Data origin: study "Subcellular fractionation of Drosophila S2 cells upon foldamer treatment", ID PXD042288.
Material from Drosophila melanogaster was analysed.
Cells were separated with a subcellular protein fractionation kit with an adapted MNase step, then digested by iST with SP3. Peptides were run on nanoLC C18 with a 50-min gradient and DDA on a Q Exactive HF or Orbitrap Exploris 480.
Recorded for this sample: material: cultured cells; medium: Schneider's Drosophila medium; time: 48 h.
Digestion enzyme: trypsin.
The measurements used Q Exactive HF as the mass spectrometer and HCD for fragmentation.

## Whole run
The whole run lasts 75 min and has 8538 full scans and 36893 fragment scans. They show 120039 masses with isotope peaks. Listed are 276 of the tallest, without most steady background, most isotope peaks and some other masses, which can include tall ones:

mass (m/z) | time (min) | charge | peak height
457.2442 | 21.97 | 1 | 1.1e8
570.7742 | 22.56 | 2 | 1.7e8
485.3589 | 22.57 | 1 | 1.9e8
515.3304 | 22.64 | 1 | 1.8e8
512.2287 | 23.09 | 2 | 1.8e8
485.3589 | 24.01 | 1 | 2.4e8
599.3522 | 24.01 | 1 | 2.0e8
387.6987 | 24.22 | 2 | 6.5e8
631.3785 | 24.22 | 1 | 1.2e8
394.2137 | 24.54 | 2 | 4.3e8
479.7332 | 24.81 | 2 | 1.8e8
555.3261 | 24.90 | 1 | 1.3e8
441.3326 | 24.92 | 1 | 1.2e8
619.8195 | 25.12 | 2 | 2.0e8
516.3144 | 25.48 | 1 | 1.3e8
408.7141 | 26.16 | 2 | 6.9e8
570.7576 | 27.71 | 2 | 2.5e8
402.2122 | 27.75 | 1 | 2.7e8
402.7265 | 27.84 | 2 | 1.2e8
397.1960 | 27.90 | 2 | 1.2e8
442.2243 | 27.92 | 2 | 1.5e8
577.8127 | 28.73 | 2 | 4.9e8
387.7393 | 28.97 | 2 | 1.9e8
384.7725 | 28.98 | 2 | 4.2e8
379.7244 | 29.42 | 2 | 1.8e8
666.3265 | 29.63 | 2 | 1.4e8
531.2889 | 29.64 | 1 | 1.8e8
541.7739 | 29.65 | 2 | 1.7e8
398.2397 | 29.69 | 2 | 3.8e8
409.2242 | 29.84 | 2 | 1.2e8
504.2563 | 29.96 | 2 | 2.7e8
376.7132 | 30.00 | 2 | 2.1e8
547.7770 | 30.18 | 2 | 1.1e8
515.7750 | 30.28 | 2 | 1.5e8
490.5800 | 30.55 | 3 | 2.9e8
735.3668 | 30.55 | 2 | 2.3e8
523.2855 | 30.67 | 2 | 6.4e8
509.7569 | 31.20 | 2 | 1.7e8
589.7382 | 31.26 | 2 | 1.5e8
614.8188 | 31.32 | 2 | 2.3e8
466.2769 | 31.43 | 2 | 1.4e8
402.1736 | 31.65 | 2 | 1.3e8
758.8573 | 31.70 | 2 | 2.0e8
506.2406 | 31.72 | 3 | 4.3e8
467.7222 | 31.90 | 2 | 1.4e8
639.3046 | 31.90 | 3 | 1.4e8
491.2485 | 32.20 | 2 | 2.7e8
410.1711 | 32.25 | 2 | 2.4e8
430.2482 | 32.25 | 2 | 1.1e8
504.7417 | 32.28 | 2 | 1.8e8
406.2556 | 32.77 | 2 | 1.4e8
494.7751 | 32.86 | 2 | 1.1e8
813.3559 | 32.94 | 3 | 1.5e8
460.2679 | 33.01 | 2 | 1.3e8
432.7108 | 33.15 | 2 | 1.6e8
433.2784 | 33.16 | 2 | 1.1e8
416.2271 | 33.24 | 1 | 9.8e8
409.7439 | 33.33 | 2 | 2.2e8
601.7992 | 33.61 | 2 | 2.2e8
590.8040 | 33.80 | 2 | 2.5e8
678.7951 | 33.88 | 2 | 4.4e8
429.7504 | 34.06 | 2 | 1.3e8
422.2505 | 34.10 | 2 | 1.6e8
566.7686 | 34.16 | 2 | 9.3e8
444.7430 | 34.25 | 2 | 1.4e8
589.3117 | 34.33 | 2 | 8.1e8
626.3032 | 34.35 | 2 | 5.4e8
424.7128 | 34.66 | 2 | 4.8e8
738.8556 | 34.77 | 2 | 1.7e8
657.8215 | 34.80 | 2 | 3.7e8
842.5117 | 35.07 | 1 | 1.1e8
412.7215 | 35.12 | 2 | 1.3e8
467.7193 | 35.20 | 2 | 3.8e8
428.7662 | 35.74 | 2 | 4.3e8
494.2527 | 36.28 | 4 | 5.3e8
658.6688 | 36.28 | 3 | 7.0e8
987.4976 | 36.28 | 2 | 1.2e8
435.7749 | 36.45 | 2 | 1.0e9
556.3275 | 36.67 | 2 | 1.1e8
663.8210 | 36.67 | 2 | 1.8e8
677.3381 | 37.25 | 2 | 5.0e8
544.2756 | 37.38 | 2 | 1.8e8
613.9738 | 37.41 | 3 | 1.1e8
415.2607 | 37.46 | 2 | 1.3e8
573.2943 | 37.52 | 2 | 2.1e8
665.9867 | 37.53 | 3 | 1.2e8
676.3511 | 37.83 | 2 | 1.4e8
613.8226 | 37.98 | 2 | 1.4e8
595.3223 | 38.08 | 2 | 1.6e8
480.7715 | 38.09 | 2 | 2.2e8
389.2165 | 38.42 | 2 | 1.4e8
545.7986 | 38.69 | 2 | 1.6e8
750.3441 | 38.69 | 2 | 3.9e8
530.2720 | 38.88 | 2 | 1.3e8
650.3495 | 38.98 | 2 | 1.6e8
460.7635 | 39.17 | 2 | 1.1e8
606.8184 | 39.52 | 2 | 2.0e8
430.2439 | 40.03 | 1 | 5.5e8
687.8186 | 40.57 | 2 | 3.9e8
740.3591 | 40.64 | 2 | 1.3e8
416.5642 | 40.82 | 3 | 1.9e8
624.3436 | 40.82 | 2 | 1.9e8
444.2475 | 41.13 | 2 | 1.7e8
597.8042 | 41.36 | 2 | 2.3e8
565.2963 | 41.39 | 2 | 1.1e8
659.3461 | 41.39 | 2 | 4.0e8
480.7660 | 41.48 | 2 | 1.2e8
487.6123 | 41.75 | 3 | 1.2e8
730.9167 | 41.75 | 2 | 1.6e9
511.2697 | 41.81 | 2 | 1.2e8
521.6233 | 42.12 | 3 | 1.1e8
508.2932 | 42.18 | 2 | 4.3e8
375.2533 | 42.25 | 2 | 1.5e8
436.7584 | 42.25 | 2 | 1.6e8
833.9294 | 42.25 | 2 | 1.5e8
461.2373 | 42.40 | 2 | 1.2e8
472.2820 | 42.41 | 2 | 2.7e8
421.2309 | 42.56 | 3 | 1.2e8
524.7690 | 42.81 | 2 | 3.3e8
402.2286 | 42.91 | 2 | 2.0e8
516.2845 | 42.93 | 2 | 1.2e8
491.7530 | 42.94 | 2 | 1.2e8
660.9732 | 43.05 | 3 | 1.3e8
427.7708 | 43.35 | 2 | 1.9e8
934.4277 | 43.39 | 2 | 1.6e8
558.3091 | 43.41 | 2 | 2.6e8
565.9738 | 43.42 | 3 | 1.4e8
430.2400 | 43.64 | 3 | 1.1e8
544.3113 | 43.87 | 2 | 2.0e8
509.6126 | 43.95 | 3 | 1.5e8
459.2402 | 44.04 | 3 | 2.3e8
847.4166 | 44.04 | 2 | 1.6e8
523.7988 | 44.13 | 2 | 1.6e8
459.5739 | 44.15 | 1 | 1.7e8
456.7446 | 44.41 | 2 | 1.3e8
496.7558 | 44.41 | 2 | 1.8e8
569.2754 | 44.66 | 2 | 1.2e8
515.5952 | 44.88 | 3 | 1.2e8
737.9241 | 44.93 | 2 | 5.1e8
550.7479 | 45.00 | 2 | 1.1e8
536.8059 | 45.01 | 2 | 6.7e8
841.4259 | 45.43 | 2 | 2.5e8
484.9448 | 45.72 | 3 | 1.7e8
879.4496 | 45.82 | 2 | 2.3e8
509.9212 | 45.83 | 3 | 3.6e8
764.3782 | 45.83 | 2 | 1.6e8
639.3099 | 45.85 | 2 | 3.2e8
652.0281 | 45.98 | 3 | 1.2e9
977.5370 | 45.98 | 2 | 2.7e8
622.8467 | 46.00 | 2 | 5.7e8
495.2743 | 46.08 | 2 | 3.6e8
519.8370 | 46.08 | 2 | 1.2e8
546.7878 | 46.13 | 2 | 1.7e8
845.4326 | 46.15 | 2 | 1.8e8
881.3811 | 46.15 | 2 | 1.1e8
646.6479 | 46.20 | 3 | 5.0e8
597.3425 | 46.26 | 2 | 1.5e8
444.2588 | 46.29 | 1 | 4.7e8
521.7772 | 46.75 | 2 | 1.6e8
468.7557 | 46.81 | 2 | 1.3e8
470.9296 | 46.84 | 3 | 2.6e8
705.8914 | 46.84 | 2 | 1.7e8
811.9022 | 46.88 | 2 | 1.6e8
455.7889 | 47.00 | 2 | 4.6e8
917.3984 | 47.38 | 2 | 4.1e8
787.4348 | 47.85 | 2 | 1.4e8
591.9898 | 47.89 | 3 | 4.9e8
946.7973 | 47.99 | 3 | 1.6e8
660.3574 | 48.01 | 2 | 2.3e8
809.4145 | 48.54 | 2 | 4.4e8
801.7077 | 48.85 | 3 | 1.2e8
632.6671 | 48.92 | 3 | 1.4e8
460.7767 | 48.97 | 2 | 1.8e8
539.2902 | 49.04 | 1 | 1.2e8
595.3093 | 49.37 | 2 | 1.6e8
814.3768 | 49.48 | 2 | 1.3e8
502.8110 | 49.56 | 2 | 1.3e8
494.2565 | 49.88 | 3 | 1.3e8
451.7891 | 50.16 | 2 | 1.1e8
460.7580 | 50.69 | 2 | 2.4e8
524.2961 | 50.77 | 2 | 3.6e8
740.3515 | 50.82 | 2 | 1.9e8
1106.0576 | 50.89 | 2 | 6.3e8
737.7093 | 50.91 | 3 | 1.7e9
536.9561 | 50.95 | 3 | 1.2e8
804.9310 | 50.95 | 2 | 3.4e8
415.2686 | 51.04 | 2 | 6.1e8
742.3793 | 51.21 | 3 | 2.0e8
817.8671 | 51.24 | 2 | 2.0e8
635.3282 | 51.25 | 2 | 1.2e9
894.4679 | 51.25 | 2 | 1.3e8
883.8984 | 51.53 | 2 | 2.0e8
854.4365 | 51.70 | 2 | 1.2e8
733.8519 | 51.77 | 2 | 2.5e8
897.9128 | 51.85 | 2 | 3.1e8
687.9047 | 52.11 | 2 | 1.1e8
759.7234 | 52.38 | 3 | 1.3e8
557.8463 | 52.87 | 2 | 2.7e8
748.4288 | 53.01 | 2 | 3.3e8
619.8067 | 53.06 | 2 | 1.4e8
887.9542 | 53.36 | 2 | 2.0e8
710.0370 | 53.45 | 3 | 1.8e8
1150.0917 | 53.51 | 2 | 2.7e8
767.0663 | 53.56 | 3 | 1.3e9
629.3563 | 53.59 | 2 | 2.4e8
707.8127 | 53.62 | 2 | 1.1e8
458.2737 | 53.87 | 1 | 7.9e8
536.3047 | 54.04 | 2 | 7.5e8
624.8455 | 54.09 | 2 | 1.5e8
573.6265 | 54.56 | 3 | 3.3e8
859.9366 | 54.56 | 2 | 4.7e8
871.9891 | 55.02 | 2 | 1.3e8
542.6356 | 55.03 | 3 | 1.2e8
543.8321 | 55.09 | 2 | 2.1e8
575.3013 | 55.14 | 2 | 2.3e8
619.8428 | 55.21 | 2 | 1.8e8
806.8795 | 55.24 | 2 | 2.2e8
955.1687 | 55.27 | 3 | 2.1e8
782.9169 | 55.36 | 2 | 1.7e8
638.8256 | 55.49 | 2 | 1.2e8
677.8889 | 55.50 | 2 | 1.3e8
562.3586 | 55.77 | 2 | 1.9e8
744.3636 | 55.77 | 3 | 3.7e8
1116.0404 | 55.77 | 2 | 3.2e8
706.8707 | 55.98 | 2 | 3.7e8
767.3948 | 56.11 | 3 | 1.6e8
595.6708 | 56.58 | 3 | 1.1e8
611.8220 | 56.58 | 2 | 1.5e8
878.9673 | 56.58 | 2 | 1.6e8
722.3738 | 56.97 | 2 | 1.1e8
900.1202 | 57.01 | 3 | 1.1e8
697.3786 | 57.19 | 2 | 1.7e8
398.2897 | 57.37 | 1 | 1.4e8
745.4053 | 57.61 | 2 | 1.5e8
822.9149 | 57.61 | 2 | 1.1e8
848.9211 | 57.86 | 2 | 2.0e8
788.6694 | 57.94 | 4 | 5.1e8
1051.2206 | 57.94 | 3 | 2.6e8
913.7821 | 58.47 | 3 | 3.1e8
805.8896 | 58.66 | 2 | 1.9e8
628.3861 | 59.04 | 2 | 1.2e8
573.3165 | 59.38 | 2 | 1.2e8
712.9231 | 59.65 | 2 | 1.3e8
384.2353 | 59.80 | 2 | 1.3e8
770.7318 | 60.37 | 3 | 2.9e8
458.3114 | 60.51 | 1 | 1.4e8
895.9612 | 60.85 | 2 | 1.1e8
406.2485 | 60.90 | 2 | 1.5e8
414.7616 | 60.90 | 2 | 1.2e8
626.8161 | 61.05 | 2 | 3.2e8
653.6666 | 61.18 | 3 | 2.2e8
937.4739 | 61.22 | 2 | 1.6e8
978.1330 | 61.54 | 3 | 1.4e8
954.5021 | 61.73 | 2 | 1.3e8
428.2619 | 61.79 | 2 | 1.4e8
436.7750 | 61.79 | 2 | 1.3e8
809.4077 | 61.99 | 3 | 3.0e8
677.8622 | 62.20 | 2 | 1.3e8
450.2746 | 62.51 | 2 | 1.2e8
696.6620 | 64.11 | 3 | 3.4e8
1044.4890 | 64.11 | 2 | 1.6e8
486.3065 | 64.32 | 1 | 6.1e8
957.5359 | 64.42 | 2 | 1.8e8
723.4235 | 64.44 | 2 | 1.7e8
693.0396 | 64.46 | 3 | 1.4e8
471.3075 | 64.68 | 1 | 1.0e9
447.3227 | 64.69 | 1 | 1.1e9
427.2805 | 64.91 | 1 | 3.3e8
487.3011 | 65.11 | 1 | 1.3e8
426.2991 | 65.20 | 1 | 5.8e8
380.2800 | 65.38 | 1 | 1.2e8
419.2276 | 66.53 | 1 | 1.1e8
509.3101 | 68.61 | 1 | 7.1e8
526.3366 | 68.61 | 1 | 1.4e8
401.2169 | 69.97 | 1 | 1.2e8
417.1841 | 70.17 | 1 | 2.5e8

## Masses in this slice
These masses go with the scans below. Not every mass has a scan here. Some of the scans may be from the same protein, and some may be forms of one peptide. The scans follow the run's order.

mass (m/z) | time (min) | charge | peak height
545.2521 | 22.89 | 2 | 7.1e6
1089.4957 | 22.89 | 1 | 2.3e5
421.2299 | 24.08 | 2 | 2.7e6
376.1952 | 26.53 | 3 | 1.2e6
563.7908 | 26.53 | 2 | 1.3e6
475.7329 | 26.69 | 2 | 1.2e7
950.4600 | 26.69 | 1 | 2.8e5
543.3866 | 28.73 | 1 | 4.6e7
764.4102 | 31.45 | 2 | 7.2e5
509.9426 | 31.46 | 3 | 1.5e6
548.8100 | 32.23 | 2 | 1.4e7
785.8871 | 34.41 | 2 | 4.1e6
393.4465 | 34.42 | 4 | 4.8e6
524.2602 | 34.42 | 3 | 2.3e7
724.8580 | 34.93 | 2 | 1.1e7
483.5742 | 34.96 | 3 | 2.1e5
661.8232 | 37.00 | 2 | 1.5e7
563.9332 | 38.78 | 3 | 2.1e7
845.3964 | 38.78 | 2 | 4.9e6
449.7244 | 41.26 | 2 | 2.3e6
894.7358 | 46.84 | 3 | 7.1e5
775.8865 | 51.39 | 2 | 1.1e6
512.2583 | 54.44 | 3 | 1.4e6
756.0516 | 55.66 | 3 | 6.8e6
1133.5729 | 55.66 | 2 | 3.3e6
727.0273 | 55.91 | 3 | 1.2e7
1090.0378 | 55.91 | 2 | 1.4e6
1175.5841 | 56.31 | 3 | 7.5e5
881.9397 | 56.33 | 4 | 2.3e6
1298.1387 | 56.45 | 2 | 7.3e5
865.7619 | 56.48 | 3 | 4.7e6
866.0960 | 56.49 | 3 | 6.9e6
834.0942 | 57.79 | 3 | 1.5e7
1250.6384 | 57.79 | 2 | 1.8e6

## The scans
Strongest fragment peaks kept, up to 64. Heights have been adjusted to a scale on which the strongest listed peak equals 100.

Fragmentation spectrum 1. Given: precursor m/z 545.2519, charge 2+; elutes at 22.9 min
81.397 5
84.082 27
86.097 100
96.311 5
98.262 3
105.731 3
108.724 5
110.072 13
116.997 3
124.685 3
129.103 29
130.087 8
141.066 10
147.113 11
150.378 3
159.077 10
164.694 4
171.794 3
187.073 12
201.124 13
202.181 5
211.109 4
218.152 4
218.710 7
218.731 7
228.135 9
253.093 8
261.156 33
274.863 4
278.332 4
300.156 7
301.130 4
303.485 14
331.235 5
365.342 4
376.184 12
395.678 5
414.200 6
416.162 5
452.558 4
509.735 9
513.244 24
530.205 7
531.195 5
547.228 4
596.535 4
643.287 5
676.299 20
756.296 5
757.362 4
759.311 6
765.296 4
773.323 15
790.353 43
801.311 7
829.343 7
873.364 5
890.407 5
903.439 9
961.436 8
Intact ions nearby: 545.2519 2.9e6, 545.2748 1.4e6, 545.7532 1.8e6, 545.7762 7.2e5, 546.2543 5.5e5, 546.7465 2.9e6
Explained peaks: 84.082 (immonium K-NH3); 86.097 (immonium L/I); 110.072 (immonium H); 129.103 (y1-H2O); 130.087 (y1-NH3); 147.113 (y1); 159.077 (a2); 187.073 (b2); 228.135 (int(IN)); 253.093 (int(HD)); 261.156 (y2); 300.156 (b3); 301.130 (int(YH)); 376.184 (y3); 395.678 (y6++); 414.200 (b4); 509.735 (y8++); 513.244 (y4); 530.205 (int(NYHD)); 676.299 (y5); 773.323 (y6-NH3); 790.353 (y6); 829.343 (b7); 903.439 (y7)
Best match: ADINYHDNK (99%)

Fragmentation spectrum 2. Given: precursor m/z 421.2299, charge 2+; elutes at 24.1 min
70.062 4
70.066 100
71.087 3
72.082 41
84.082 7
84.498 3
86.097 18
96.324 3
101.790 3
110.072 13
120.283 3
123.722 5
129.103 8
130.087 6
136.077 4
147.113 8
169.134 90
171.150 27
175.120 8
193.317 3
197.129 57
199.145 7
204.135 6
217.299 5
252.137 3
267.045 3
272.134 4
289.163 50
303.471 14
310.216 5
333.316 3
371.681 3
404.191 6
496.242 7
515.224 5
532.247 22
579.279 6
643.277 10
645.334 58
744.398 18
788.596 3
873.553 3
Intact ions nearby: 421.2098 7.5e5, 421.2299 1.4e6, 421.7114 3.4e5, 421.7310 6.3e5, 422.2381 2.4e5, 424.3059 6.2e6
Explained peaks: 70.066 (immonium P); 72.082 (immonium V); 86.097 (immonium L/I); 169.134 (a2); 175.120 (y1); 197.129 (b2); 272.134 (y2-NH3); 289.163 (y2); 310.216 (b3); 404.191 (y3); 515.224 (y4-NH3); 532.247 (y4); 645.334 (y5); 744.398 (y6)
Best match: PVIQDNR (99%)

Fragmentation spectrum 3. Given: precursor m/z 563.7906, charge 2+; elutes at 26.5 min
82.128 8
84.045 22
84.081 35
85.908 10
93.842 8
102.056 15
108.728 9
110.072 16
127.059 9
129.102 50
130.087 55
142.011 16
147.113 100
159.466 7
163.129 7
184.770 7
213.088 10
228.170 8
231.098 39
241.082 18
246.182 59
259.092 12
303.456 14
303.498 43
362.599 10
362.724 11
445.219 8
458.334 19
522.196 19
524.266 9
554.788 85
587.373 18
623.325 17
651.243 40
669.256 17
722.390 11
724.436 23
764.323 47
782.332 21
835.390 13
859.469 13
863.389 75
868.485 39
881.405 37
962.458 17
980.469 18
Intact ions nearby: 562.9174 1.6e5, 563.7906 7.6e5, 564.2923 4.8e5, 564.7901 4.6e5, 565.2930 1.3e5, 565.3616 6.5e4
Explained peaks: 84.045 (immonium E-H2O); 84.081 (immonium K-NH3); 102.056 (a1); 110.072 (immonium H); 129.102 (y1-H2O); 130.087 (y1-NH3); 147.113 (y1); 228.170 (y2-H2O); 231.098 (a2); 241.082 (b2-H2O); 246.182 (y2); 259.092 (b2); 362.724 (y6++); 458.334 (y4); 522.196 (b5-H2O); 554.788 (parent-H2O++); 587.373 (y5); 651.243 (b6-H2O); 669.256 (b6); 724.436 (y6); 764.323 (b7-H2O); 782.332 (b7); 863.389 (b8-H2O); 868.485 (y8); 881.405 (b8); 962.458 (b9-H2O); 980.469 (b9)
Best match: EEGSHELVVK (99%)

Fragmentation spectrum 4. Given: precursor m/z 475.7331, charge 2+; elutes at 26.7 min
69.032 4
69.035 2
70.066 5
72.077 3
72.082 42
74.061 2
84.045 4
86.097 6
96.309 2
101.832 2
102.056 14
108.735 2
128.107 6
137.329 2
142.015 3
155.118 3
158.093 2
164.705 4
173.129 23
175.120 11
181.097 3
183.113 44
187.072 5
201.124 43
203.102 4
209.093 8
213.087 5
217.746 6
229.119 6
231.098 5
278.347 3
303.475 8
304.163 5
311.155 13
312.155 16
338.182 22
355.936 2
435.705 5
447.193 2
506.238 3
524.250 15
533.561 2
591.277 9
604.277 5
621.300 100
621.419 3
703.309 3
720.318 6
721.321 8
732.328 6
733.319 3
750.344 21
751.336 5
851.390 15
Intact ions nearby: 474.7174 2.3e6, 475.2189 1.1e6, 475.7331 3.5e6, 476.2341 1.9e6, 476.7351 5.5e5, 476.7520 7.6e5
Explained peaks: 70.066 (immonium P); 72.082 (immonium V); 74.061 (immonium T); 84.045 (immonium E-H2O); 102.056 (immonium E); 158.093 (y1-NH3); 173.129 (a2); 175.120 (y1); 183.113 (b2-H2O); 187.072 (int(GE)); 201.124 (b2); 203.102 (int(TE-CO)); 213.087 (int(TE-H2O)); 231.098 (int(TE)); 311.155 (y5++); 312.155 (b3-H2O); 338.182 (y2); 506.238 (y4-H2O); 524.250 (y4); 604.277 (y5-NH3); 621.300 (y5); 732.328 (y6-H2O); 733.319 (y6-NH3); 750.344 (y6); 851.390 (y7)
Best match: VTEPGEYR (99%)

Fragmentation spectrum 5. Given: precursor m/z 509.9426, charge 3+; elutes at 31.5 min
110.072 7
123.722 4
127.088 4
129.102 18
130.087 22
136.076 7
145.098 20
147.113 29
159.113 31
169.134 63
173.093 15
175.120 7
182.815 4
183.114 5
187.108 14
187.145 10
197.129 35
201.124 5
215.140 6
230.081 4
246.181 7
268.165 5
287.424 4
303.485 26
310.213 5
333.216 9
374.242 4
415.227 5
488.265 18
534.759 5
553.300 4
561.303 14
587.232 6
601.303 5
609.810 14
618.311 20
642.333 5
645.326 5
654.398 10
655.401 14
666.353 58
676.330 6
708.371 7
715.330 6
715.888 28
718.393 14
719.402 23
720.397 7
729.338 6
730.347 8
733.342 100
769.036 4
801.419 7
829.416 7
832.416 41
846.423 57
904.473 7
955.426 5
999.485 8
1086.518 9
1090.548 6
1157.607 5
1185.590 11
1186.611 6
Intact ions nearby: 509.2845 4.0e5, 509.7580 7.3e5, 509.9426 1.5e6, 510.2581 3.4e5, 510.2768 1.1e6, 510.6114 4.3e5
Compared with scan 2, the neutral mass is about 686.36 Da heavier. The peaks in common include that scan's b2 and b3. Moved by the same mass: scan 2's y3 to 1090.548 (y10 here).
Explained peaks: 129.102 (y1-H2O); 130.087 (y1-NH3); 147.113 (y1); 169.134 (a2); 197.129 (b2); 246.181 (y2); 310.213 (b3); 333.216 (y3); 488.265 (y9++); 553.300 (b5); 601.303 (y11-NH3++); 609.810 (y11++); 666.353 (y12++); 715.888 (y13++); 1090.548 (y10)
Best match: PVIQDNRDGTVSVK (99%)

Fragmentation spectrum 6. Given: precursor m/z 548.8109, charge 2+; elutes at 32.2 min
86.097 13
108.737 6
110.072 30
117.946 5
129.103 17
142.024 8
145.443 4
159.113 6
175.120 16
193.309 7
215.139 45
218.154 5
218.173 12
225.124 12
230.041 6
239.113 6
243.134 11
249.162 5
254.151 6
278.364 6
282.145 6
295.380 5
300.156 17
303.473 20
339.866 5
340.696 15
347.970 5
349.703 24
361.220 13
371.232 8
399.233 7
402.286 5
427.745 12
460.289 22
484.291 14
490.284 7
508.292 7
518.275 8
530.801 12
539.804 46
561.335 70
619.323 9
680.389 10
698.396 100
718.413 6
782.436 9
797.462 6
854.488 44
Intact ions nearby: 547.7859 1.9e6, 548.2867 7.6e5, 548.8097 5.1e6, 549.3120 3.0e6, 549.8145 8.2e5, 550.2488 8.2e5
Explained peaks: 86.097 (immonium L/I); 110.072 (immonium H); 175.120 (y1); 215.139 (a2); 225.124 (b2-H2O); 239.113 (int(HT)); 243.134 (b2); 282.145 (b3-H2O); 300.156 (b3); 340.696 (y6-H2O++); 349.703 (y6++); 361.220 (y3); 399.233 (y7++); 427.745 (y8++); 460.289 (y4); 484.291 (y9++); 518.275 (b5-H2O); 539.804 (parent-H2O++); 561.335 (y5); 619.323 (b6-H2O); 680.389 (y6-H2O); 698.396 (y6); 797.462 (y7); 854.488 (y8)
Best match: ELGVHTVSVR (99%)

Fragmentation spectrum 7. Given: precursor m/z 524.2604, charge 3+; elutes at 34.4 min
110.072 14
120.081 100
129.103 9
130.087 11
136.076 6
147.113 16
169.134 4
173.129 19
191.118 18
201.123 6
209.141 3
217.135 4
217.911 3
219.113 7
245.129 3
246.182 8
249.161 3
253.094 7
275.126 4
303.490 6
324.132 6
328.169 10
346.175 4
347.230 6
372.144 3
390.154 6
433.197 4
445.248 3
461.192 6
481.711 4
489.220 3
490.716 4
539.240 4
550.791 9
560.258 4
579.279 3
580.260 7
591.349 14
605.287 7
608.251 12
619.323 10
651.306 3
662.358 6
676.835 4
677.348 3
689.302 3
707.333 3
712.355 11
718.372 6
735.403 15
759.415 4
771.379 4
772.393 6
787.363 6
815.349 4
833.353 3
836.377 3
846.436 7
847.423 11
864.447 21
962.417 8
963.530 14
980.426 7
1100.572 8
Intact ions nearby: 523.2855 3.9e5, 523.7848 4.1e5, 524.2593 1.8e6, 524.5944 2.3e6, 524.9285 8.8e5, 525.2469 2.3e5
Explained peaks: 110.072 (immonium H); 120.081 (immonium F); 129.103 (y1-H2O); 130.087 (y1-NH3); 147.113 (y1); 173.129 (int(TV-CO)); 191.118 (a2); 201.123 (int(TV)); 217.135 (int(PF-CO)); 219.113 (b2); 245.129 (int(PF)); 246.182 (y2); 253.094 (int(DH)); 275.126 (int(HH)); 324.132 (int(ADH)); 328.169 (int(PFT-H2O)); 346.175 (int(PFT)); 347.230 (y3); 390.154 (int(DHH)); 445.248 (int(PFTV)); 461.192 (int(ADHH)); 481.711 (b9-H2O++); 489.220 (int(DHHV)); 490.716 (b9++); 539.240 (b10++); 550.791 (y10++); 580.260 (a5); 591.349 (y5); 608.251 (b5); 619.323 (y11++); 676.835 (y12++); 707.333 (b6); 712.355 (y13++); 718.372 (y7-NH3); 735.403 (y7); 836.377 (b7); 846.436 (y8-H2O); 847.423 (y8-NH3); 864.447 (y8); 962.417 (b9-H2O); 963.530 (y9); 980.426 (b9); 1100.572 (y10)
Best match: FADHHVEGSPFTVK (99%)

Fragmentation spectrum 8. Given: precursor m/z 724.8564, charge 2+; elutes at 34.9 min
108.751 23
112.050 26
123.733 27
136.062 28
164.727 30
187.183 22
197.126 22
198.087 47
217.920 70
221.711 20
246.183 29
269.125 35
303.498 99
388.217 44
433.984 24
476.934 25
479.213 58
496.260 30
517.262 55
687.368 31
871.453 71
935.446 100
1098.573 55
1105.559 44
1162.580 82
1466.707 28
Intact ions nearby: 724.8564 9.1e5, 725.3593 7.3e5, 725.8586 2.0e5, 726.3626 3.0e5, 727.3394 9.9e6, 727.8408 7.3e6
Explained peaks: 198.087 (b3-H2O); 269.125 (b4-H2O); 388.217 (y4); 496.260 (b7-H2O); 517.262 (y5); 687.368 (y7); 871.453 (y9-CH4SO); 935.446 (y9); 1098.573 (y12-CH4SO); 1105.559 (y11); 1162.580 (y12)
Best match: GASAGGLTM(ox)AVEGPSK (90%)

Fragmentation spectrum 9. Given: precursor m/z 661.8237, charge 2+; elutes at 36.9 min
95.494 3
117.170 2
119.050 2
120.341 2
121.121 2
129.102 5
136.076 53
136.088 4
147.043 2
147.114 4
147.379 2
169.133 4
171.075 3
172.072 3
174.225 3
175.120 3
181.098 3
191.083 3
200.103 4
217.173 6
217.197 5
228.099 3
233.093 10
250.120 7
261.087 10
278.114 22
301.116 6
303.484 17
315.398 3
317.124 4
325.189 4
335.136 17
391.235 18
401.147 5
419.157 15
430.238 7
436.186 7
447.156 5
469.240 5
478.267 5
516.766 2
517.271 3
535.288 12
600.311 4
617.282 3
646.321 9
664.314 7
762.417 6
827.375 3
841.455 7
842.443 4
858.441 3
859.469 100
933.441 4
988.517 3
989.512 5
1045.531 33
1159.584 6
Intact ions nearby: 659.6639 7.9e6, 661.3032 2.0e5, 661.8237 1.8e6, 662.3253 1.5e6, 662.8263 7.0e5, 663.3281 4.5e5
Explained peaks: 129.102 (y1-H2O); 136.076 (immonium Y); 147.114 (y1); 172.072 (int(NG)); 250.120 (a2); 261.087 (b2-NH3); 278.114 (b2); 301.116 (int(NGE)); 317.124 (b3-H2O); 325.189 (int(PVQ)); 335.136 (b3); 391.235 (y3); 430.238 (y8++); 447.156 (b4-NH3); 469.240 (int(PVQGS)); 478.267 (y4); 535.288 (y5); 646.321 (y6-NH3); 762.417 (y7); 827.375 (b8-H2O); 841.455 (y8-H2O); 842.443 (y8-NH3); 859.469 (y8); 988.517 (y9); 1045.531 (y10); 1159.584 (y11)
Best match: YNGEPVQGSPFK (99%)

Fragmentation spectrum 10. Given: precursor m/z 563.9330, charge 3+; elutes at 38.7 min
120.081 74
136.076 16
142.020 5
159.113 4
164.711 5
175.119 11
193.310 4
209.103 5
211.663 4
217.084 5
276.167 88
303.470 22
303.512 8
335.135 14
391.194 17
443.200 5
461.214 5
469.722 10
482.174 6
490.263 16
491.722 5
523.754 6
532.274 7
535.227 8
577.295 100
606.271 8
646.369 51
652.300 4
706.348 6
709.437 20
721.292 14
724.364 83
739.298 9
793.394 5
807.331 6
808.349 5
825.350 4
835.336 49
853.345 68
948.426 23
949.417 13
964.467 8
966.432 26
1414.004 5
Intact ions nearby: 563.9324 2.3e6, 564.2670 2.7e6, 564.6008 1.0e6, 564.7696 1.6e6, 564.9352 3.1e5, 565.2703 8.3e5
Explained peaks: 120.081 (immonium F); 175.119 (y1); 209.103 (int(HA)); 217.084 (int(DT)); 276.167 (y2); 391.194 (y3); 490.263 (y4); 535.227 (b5-H2O); 577.295 (y5); 706.348 (y6-H2O); 721.292 (b7-H2O); 724.364 (y6); 739.298 (b7); 825.350 (a8); 835.336 (b8-H2O); 853.345 (b8); 948.426 (b9-H2O); 966.432 (b9)
Best match: EGQTHADNIFSVDTR (99%)

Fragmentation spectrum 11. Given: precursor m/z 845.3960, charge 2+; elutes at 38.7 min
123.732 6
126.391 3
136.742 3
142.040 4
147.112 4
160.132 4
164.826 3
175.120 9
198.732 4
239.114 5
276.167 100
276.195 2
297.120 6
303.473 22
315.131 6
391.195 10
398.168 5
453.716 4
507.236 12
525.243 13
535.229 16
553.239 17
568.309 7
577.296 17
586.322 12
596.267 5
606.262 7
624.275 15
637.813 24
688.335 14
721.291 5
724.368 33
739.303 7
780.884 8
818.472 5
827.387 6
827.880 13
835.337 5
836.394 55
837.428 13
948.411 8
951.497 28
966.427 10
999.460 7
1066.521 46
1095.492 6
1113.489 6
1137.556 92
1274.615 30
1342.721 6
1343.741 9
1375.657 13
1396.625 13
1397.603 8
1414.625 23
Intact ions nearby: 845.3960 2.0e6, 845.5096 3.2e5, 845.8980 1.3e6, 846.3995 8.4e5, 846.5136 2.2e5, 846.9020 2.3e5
The same neutral mass as scan 10, in a different charge state and at about the same time. Shared peaks include that scan's b7, b9, y1, y2, y3, y5 and y6.
Explained peaks: 175.120 (y1); 239.114 (int(TH)); 276.167 (y2); 297.120 (b3-H2O); 315.131 (b3); 391.195 (y3); 398.168 (b4-H2O); 525.243 (a5); 535.229 (b5-H2O); 553.239 (b5); 577.296 (y5); 606.262 (b6-H2O); 624.275 (b6); 637.813 (y11++); 688.335 (y12++); 721.291 (b7-H2O); 724.368 (y6); 739.303 (b7); 780.884 (y14++); 835.337 (b8-H2O); 836.394 (parent-H2O++); 948.411 (b9-H2O); 951.497 (y8); 966.427 (b9); 1066.521 (y9); 1095.492 (b10-H2O); 1113.489 (b10); 1137.556 (y10); 1274.615 (y11); 1375.657 (y12); 1396.625 (b13-H2O); 1397.603 (b13-NH3); 1414.625 (b13)
Best match: EGQTHADNIFSVDTR (99%)

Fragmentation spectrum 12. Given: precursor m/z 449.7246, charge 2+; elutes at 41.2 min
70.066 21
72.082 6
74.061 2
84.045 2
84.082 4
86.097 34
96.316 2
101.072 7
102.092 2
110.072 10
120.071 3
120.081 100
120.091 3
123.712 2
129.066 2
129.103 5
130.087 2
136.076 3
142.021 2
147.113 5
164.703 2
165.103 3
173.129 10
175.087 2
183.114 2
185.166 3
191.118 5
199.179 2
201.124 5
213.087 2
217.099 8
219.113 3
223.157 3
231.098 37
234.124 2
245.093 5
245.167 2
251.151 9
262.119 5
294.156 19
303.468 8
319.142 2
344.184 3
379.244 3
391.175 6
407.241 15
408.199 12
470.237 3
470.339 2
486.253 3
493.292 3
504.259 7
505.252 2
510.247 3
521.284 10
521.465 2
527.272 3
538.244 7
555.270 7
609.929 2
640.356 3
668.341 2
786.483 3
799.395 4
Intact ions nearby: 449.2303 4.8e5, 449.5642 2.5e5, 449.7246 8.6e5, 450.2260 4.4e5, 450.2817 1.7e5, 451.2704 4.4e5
Explained peaks: 70.066 (immonium P); 72.082 (immonium V); 86.097 (immonium L/I); 110.072 (immonium H); 120.081 (immonium F); 213.087 (y2-H2O); 223.157 (int(HI-CO)); 231.098 (y2); 234.124 (a2); 245.093 (b2-NH3); 251.151 (int(HI)); 262.119 (b2); 294.156 (int(GVH)); 319.142 (b3); 344.184 (y3); 407.241 (int(GVHI)); 408.199 (int(NGVH)); 527.272 (a5); 538.244 (b5-NH3); 555.270 (b5)
Best match: FNGVHIPD (85%); alternatively something unlisted (15%)

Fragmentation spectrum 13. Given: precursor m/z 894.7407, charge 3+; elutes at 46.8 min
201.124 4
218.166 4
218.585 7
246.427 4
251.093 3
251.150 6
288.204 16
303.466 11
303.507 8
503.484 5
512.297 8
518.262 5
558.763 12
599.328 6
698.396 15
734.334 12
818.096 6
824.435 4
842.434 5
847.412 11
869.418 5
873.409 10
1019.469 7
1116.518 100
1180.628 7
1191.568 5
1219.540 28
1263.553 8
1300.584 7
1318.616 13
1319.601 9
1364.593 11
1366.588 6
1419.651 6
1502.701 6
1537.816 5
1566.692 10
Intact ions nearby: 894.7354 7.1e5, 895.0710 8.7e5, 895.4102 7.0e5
Explained peaks: 201.124 (int(IS)); 288.204 (y2); 512.297 (b4); 518.262 (y4); 558.763 (y10++); 599.328 (b5); 698.396 (b6); 734.334 (y6); 824.435 (b8-H2O); 847.412 (y7); 873.409 (parent-CH4SO+++); 1019.469 (y9); 1116.518 (y10); 1219.540 (b11); 1263.553 (y11); 1300.584 (b12-H2O); 1318.616 (b12); 1364.593 (y12); 1419.651 (b13); 1502.701 (b14-CH4SO); 1566.692 (b14)
Best match: RNQISVGSC[+58.0055]SEVTM[+15.9949]PGDITDDDLR (90%)

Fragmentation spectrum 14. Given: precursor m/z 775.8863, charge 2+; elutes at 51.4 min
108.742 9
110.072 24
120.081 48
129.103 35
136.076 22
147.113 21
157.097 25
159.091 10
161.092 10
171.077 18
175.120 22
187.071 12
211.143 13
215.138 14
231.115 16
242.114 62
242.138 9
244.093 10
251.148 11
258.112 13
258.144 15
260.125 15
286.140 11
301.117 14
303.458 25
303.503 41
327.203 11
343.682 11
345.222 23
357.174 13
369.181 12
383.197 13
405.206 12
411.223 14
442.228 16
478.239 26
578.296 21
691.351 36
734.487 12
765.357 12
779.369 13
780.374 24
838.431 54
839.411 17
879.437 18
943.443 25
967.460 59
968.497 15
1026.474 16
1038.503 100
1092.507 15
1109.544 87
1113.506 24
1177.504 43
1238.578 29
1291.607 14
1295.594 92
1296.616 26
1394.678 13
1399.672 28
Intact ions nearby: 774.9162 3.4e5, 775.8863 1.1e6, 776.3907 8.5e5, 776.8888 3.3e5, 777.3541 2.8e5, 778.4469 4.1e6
Explained peaks: 120.081 (immonium F); 129.103 (a2); 157.097 (b2); 159.091 (immonium W); 175.120 (y1); 187.071 (int(GE)); 286.140 (int(VGE)); 357.174 (int(VGEA)); 442.228 (b5); 478.239 (y3); 691.351 (y5); 838.431 (y6); 967.460 (y7); 1038.503 (y8); 1092.507 (y9-NH3); 1109.544 (y9); 1238.578 (y10); 1295.594 (y11); 1394.678 (y12)
Best match: GVVGEAAEFNVW(ox)TR (75%); alternatively something unlisted (25%)

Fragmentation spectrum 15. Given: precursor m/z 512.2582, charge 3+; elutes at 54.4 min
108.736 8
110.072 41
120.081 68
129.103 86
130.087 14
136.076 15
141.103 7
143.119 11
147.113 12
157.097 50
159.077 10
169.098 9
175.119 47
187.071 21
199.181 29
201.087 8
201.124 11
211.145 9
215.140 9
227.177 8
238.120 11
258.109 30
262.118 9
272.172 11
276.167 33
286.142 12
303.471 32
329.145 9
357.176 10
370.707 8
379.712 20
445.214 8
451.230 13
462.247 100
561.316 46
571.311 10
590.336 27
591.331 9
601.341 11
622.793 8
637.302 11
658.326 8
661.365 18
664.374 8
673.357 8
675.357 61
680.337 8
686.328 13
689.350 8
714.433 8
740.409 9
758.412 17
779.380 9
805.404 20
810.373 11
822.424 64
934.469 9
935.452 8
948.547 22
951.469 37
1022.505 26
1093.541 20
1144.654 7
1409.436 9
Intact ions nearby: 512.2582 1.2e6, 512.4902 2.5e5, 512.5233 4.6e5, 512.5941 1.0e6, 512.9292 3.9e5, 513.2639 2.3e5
Explained peaks: 120.081 (immonium F); 129.103 (a2); 157.097 (b2); 159.077 (int(GE-CO)); 175.119 (y1); 187.071 (int(GE)); 201.087 (int(EA)); 258.109 (int(GEA)); 262.118 (int(FN)); 276.167 (y2); 286.142 (int(VGE)); 329.145 (int(GEAA)); 357.176 (int(VGEA)); 462.247 (y3); 561.316 (y4); 658.326 (y5-NH3); 675.357 (y5); 805.404 (y6-NH3); 822.424 (y6); 951.469 (y7); 1022.505 (y8); 1093.541 (y9)
Best match: GVVGEAAEFNVWTR (99%)

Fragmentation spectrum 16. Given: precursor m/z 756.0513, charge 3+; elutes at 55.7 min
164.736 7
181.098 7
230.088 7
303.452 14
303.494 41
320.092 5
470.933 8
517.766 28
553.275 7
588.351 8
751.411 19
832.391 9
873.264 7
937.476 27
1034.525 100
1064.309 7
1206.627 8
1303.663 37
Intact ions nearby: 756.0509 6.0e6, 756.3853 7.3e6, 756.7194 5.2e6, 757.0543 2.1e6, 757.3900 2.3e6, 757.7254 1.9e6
Explained peaks: 517.766 (y9++); 588.351 (y5); 751.411 (y6); 832.391 (b8-H2O); 937.476 (y8); 1034.525 (y9); 1206.627 (y11); 1303.663 (y12)
Best match: DGTVSVQYLPTAPGEYQVSVR (90%)

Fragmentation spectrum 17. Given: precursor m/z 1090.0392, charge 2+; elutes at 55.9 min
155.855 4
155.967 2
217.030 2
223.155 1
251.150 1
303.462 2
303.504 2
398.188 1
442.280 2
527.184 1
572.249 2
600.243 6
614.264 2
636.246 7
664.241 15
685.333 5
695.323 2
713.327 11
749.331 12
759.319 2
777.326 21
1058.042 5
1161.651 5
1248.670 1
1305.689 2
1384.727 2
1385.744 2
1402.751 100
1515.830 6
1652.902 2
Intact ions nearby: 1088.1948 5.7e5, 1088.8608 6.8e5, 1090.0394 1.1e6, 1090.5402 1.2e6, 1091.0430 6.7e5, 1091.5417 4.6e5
Explained peaks: 223.155 (int(HI-CO)); 251.150 (int(HI)); 398.188 (int(M(ox)HI)); 442.280 (y4); 527.184 (b4); 600.243 (b5-CH4SO); 636.246 (a5); 664.241 (b5); 713.327 (b6-CH4SO); 749.331 (a6); 759.319 (b6-H2O); 777.326 (b6); 1058.042 (parent-CH4SO++); 1161.651 (y10); 1248.670 (y11); 1305.689 (y12); 1384.727 (y13-H2O); 1385.744 (y13-NH3); 1402.751 (y13); 1515.830 (y14); 1652.902 (y15)
Best match: YSEM(ox)HIPGSPFQFTVGPLR (90%)

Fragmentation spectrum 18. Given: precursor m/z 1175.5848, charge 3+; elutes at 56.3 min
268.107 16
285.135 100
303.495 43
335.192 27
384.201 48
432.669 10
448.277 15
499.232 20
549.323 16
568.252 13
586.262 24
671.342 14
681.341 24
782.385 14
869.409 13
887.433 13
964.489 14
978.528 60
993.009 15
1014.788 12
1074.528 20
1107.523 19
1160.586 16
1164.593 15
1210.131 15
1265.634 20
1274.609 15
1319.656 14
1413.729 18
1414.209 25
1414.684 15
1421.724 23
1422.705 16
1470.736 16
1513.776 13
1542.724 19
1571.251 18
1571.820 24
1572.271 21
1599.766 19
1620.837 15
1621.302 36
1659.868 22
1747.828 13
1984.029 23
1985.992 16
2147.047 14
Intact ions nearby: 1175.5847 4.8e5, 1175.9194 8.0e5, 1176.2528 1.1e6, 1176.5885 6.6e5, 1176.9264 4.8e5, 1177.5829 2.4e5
Explained peaks: 285.135 (b2); 335.192 (y3); 384.201 (b3); 448.277 (y4); 499.232 (b4); 549.323 (y5); 568.252 (b5-H2O); 586.262 (b5); 681.341 (b6-H2O); 782.385 (b7-H2O); 869.409 (b8-H2O); 887.433 (b8); 978.528 (y9); 1107.523 (b10); 1164.593 (y11); 1265.634 (y12); 1319.656 (y26++); 1421.724 (y14); 1513.776 (y30++); 1571.251 (y31++); 1620.837 (y32++); 1984.029 (y20); 2147.047 (y21)
Best match: FHVDSITSGYVTAYGPGLTHGVTGEPANFTISTK (90%)

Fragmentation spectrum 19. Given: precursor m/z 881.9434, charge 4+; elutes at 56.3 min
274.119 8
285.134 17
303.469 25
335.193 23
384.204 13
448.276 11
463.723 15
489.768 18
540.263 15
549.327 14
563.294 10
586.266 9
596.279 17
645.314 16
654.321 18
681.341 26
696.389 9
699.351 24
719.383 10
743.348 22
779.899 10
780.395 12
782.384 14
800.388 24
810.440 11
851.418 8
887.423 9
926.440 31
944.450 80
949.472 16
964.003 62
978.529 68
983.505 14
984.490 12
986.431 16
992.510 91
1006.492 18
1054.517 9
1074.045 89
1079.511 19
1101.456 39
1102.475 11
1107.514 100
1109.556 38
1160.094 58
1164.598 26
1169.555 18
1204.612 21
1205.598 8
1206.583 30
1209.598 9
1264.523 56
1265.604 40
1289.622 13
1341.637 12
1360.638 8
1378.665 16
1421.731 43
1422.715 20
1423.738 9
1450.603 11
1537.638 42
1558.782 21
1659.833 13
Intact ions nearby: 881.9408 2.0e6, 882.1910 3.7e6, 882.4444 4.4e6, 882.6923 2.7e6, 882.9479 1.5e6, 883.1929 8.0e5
The same neutral mass as scan 18, at another charge and at about the same time. Recurring here: that scan's b8, b10, y3, y4, y5, y9, y11 and y14.
Explained peaks: 285.134 (b2); 335.193 (y3); 384.204 (b3); 448.276 (y4); 463.723 (b9-H2O++); 489.768 (y9++); 549.327 (y5); 563.294 (int(PGLTHG)); 586.266 (b5); 645.314 (b12-H2O++); 654.321 (b12++); 681.341 (b6-H2O); 696.389 (y6); 699.351 (b6); 779.899 (y15++); 780.395 (y15++ isotope); 782.384 (b7-H2O); 800.388 (b7); 810.440 (y7); 887.423 (b8); 926.440 (b9-H2O); 944.450 (b9); 964.003 (y19++); 978.529 (y9); 983.505 (y20-H2O++); 992.510 (y20++); 1074.045 (y21++); 1107.514 (b10); 1109.556 (y22++); 1160.094 (y23++); 1164.598 (y11); 1206.583 (b11); 1209.598 (b24++); 1289.622 (b12-H2O); 1360.638 (b13-H2O); 1378.665 (b13); 1421.731 (y14); 1558.782 (y15); 1659.833 (y16)
Best match: FHVDSITSGYVTAYGPGLTHGVTGEPANFTISTK (99%)
Probably mixed in: LISWYDNEFGYSNR, 2+, precursor 882.41. Ions: 596.279 (y5); 743.348 (y6); 986.431 (y8); 1101.456 (y9); 1264.523 (y10); 1450.603 (y11); 1537.638 (y12)

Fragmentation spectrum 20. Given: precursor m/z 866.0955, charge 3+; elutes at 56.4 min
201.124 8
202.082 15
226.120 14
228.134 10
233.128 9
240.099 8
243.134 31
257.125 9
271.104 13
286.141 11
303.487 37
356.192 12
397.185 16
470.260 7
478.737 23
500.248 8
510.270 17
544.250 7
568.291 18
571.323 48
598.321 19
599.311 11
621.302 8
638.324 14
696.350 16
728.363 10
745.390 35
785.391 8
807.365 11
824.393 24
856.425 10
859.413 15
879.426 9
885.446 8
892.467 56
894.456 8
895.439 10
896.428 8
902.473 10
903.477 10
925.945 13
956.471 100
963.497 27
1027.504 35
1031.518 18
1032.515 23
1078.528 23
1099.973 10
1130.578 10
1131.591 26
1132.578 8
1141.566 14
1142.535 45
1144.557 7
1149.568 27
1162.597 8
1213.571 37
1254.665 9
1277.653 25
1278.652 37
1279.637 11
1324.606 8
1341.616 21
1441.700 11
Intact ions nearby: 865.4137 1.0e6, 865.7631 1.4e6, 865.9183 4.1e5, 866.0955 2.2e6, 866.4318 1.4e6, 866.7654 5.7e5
Explained peaks: 243.134 (b2); 356.192 (int(VQQ)); 397.185 (int(PQGN)); 470.260 (b4); 478.737 (y7++); 510.270 (int(PQGNI)); 568.291 (y4); 598.321 (b5); 638.324 (int(PQGNIQ)); 696.350 (y5); 728.363 (b6-NH3); 745.390 (b6); 859.413 (y6); 892.467 (y7-CH4SO); 925.945 (y16++); 956.471 (y7); 1078.528 (y9-CH4SO); 1141.566 (b10); 1142.535 (y9); 1149.568 (y10-CH4SO); 1213.571 (y10); 1254.665 (b11); 1324.606 (y11-NH3); 1341.616 (y11)
Best match: LEVQQFPQGNIQADAPYQFM(ox)VR picked at isotope +1 (99%)

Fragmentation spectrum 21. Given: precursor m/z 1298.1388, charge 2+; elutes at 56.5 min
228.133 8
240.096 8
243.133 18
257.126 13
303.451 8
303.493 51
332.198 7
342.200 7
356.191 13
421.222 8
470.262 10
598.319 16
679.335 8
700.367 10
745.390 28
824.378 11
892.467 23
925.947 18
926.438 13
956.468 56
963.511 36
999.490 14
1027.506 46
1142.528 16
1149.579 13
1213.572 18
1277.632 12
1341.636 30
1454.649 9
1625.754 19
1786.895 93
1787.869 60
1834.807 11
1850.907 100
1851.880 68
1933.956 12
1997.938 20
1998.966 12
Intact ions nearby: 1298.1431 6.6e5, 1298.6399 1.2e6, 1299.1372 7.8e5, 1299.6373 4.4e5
Explained peaks: 228.133 (int(VQ)); 243.133 (b2); 257.126 (int(QQ)); 342.200 (b3); 356.191 (int(VQQ)); 421.222 (y3); 470.262 (b4); 598.319 (b5); 679.335 (y5-NH3); 745.390 (b6); 892.467 (y7-CH4SO); 925.947 (y16++); 956.468 (y7); 963.511 (y8-CH4SO); 999.490 (y17++); 1027.506 (b9); 1142.528 (y9); 1213.572 (y10); 1277.632 (y11-CH4SO); 1341.636 (y11); 1625.754 (y14); 1786.895 (y16-CH4SO); 1850.907 (y16); 1933.956 (y17-CH4SO); 1997.938 (y17)
Best match: LEVQQFPQGNIQADAPYQFM(ox)VR (99%)

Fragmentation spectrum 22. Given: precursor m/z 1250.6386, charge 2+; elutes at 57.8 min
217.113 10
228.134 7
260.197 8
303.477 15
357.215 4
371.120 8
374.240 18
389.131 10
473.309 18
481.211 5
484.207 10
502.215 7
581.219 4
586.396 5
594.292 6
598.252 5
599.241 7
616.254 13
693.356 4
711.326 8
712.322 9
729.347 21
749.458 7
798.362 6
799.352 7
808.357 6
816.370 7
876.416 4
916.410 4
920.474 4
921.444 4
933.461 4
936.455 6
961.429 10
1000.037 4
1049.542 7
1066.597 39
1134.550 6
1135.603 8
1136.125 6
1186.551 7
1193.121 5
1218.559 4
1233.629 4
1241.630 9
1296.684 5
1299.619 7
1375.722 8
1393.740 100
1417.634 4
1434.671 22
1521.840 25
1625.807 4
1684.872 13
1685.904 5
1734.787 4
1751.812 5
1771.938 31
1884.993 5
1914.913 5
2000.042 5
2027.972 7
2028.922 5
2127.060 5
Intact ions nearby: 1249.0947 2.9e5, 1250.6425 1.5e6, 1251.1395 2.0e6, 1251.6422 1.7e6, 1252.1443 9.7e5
Explained peaks: 228.134 (int(LN)); 260.197 (y2); 357.215 (y3-NH3); 371.120 (b4-H2O); 374.240 (y3); 389.131 (b4); 473.309 (y4); 481.211 (int(PGYY)); 484.207 (b5-H2O); 502.215 (b5); 586.396 (y5); 594.292 (b11-NH3++); 598.252 (b6-H2O); 599.241 (b6-NH3); 616.254 (b6); 711.326 (b7-H2O); 712.322 (b7-NH3); 729.347 (b7); 749.458 (y6); 798.362 (b8-H2O); 799.352 (b8-NH3); 816.370 (b8); 876.416 (b16++); 961.429 (b9-H2O); 1000.037 (y17++); 1066.597 (y9); 1135.603 (y20++); 1186.551 (b11-H2O); 1193.121 (y21++); 1241.630 (parent-H2O++); 1296.684 (y11); 1375.722 (y12-H2O); 1393.740 (y12); 1417.634 (b13-NH3); 1434.671 (b13); 1521.840 (y13); 1684.872 (y14); 1734.787 (b16-NH3); 1751.812 (b16); 1771.938 (y15); 1884.993 (y16); 1914.913 (b17); 2027.972 (b18); 2127.060 (b19)
Best match: DDGTLNISYKPTEPGYYIVNLK (99%)

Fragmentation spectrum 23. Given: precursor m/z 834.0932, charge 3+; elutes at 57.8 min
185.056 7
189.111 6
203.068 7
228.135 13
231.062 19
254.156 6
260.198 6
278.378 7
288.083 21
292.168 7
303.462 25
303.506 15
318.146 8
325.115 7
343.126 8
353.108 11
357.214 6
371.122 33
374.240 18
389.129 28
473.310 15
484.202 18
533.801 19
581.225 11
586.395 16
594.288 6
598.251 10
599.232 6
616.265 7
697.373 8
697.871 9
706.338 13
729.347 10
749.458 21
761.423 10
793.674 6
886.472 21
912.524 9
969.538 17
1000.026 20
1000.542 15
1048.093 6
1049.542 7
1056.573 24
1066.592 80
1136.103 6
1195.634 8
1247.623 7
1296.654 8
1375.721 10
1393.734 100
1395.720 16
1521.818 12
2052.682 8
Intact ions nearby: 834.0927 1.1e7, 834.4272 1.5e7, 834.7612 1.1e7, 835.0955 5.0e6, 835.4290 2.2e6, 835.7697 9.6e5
Same neutral mass as scan 22, at another charge and at about the same time. Recurring here: that scan's y3, y4, y5, y6, y9, y12, y13 and y17++.
Explained peaks: 203.068 (a2); 228.135 (int(LN)); 231.062 (b2); 260.198 (y2); 288.083 (b3); 292.168 (int(YK)); 318.146 (int(PGY)); 357.214 (y3-NH3); 371.122 (b4-H2O); 374.240 (y3); 389.129 (b4); 473.310 (y4); 484.202 (b5-H2O); 533.801 (y9++); 586.395 (y5); 594.288 (b11-NH3++); 598.251 (b6-H2O); 599.232 (b6-NH3); 616.265 (b6); 697.373 (y12++); 697.871 (y12++ isotope); 729.347 (b7); 749.458 (y6); 761.423 (y13++); 886.472 (y15++); 912.524 (y7); 969.538 (y8); 1000.026 (y17++); 1056.573 (y18++); 1066.592 (y9); 1195.634 (y10); 1375.721 (y12-H2O); 1393.734 (y12); 1521.818 (y13)
Best match: DDGTLNISYKPTEPGYYIVNLK (99%)

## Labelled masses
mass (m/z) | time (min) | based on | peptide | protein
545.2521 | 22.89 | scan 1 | ADINYHDNK | cher
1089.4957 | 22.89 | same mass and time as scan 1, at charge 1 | ADINYHDNK | cher
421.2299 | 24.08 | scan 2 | PVIQDNR | cher
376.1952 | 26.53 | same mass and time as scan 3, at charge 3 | EEGSHELVVK | cher
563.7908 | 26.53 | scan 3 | EEGSHELVVK | cher
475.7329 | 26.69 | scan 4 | VTEPGEYR | cher
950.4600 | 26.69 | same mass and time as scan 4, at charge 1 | VTEPGEYR | cher
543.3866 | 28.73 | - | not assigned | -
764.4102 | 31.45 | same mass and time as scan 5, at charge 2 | PVIQDNRDGTVSVK | cher
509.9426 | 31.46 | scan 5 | PVIQDNRDGTVSVK | cher
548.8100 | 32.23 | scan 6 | ELGVHTVSVR | cher
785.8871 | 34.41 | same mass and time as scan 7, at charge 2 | FADHHVEGSPFTVK | cher
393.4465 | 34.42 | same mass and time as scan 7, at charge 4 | FADHHVEGSPFTVK | cher
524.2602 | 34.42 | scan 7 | FADHHVEGSPFTVK | cher
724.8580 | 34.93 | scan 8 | GASAGGLTM(ox)AVEGPSK | cher
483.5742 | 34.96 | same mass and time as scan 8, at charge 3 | GASAGGLTM(ox)AVEGPSK | cher
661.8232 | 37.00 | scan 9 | YNGEPVQGSPFK | cher
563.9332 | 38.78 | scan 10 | EGQTHADNIFSVDTR | cher
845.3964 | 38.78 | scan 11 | EGQTHADNIFSVDTR | cher
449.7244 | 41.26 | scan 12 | FNGVHIPD | cher
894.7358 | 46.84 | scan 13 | RNQISVGSC[+58.0055]SEVTM[+15.9949]PGDITDDDLR | cher
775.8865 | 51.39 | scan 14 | GVVGEAAEFNVW(ox)TR (uncertain) | cher, if the peptide is right
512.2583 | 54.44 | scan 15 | GVVGEAAEFNVWTR | cher
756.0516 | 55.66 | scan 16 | DGTVSVQYLPTAPGEYQVSVR | cher
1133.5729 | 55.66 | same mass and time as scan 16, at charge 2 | DGTVSVQYLPTAPGEYQVSVR | cher
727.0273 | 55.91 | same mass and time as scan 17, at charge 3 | YSEM(ox)HIPGSPFQFTVGPLR | cher
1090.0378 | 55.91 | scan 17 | YSEM(ox)HIPGSPFQFTVGPLR | cher
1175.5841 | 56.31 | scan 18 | FHVDSITSGYVTAYGPGLTHGVTGEPANFTISTK | cher
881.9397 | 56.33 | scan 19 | FHVDSITSGYVTAYGPGLTHGVTGEPANFTISTK | cher
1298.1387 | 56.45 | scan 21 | LEVQQFPQGNIQADAPYQFM(ox)VR | cher
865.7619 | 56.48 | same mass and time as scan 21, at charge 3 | LEVQQFPQGNIQADAPYQFM(ox)VR | cher
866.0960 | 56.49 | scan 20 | LEVQQFPQGNIQADAPYQFM(ox)VR picked at isotope +1 | cher
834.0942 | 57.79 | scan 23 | DDGTLNISYKPTEPGYYIVNLK | cher
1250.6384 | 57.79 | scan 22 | DDGTLNISYKPTEPGYYIVNLK | cher

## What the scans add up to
- Scans 1, 2, 3, 4, 5, 6, 7, 8, 9, 10, 11, 12, 13, 15, 16, 17, 18, 19, 20, 21, 22 and 23: 18 peptides of Filamin-A (cher, Q9VEN1). These scans cover residues 1381-1394, 1399-1500, 1522-1545, 1623-1637, 1662-1697, 1772-1800, 1817-1830, 1865-1872, 1901-1922 and 1972-1979 of its 2210 residues. Scan 14 may belong here too.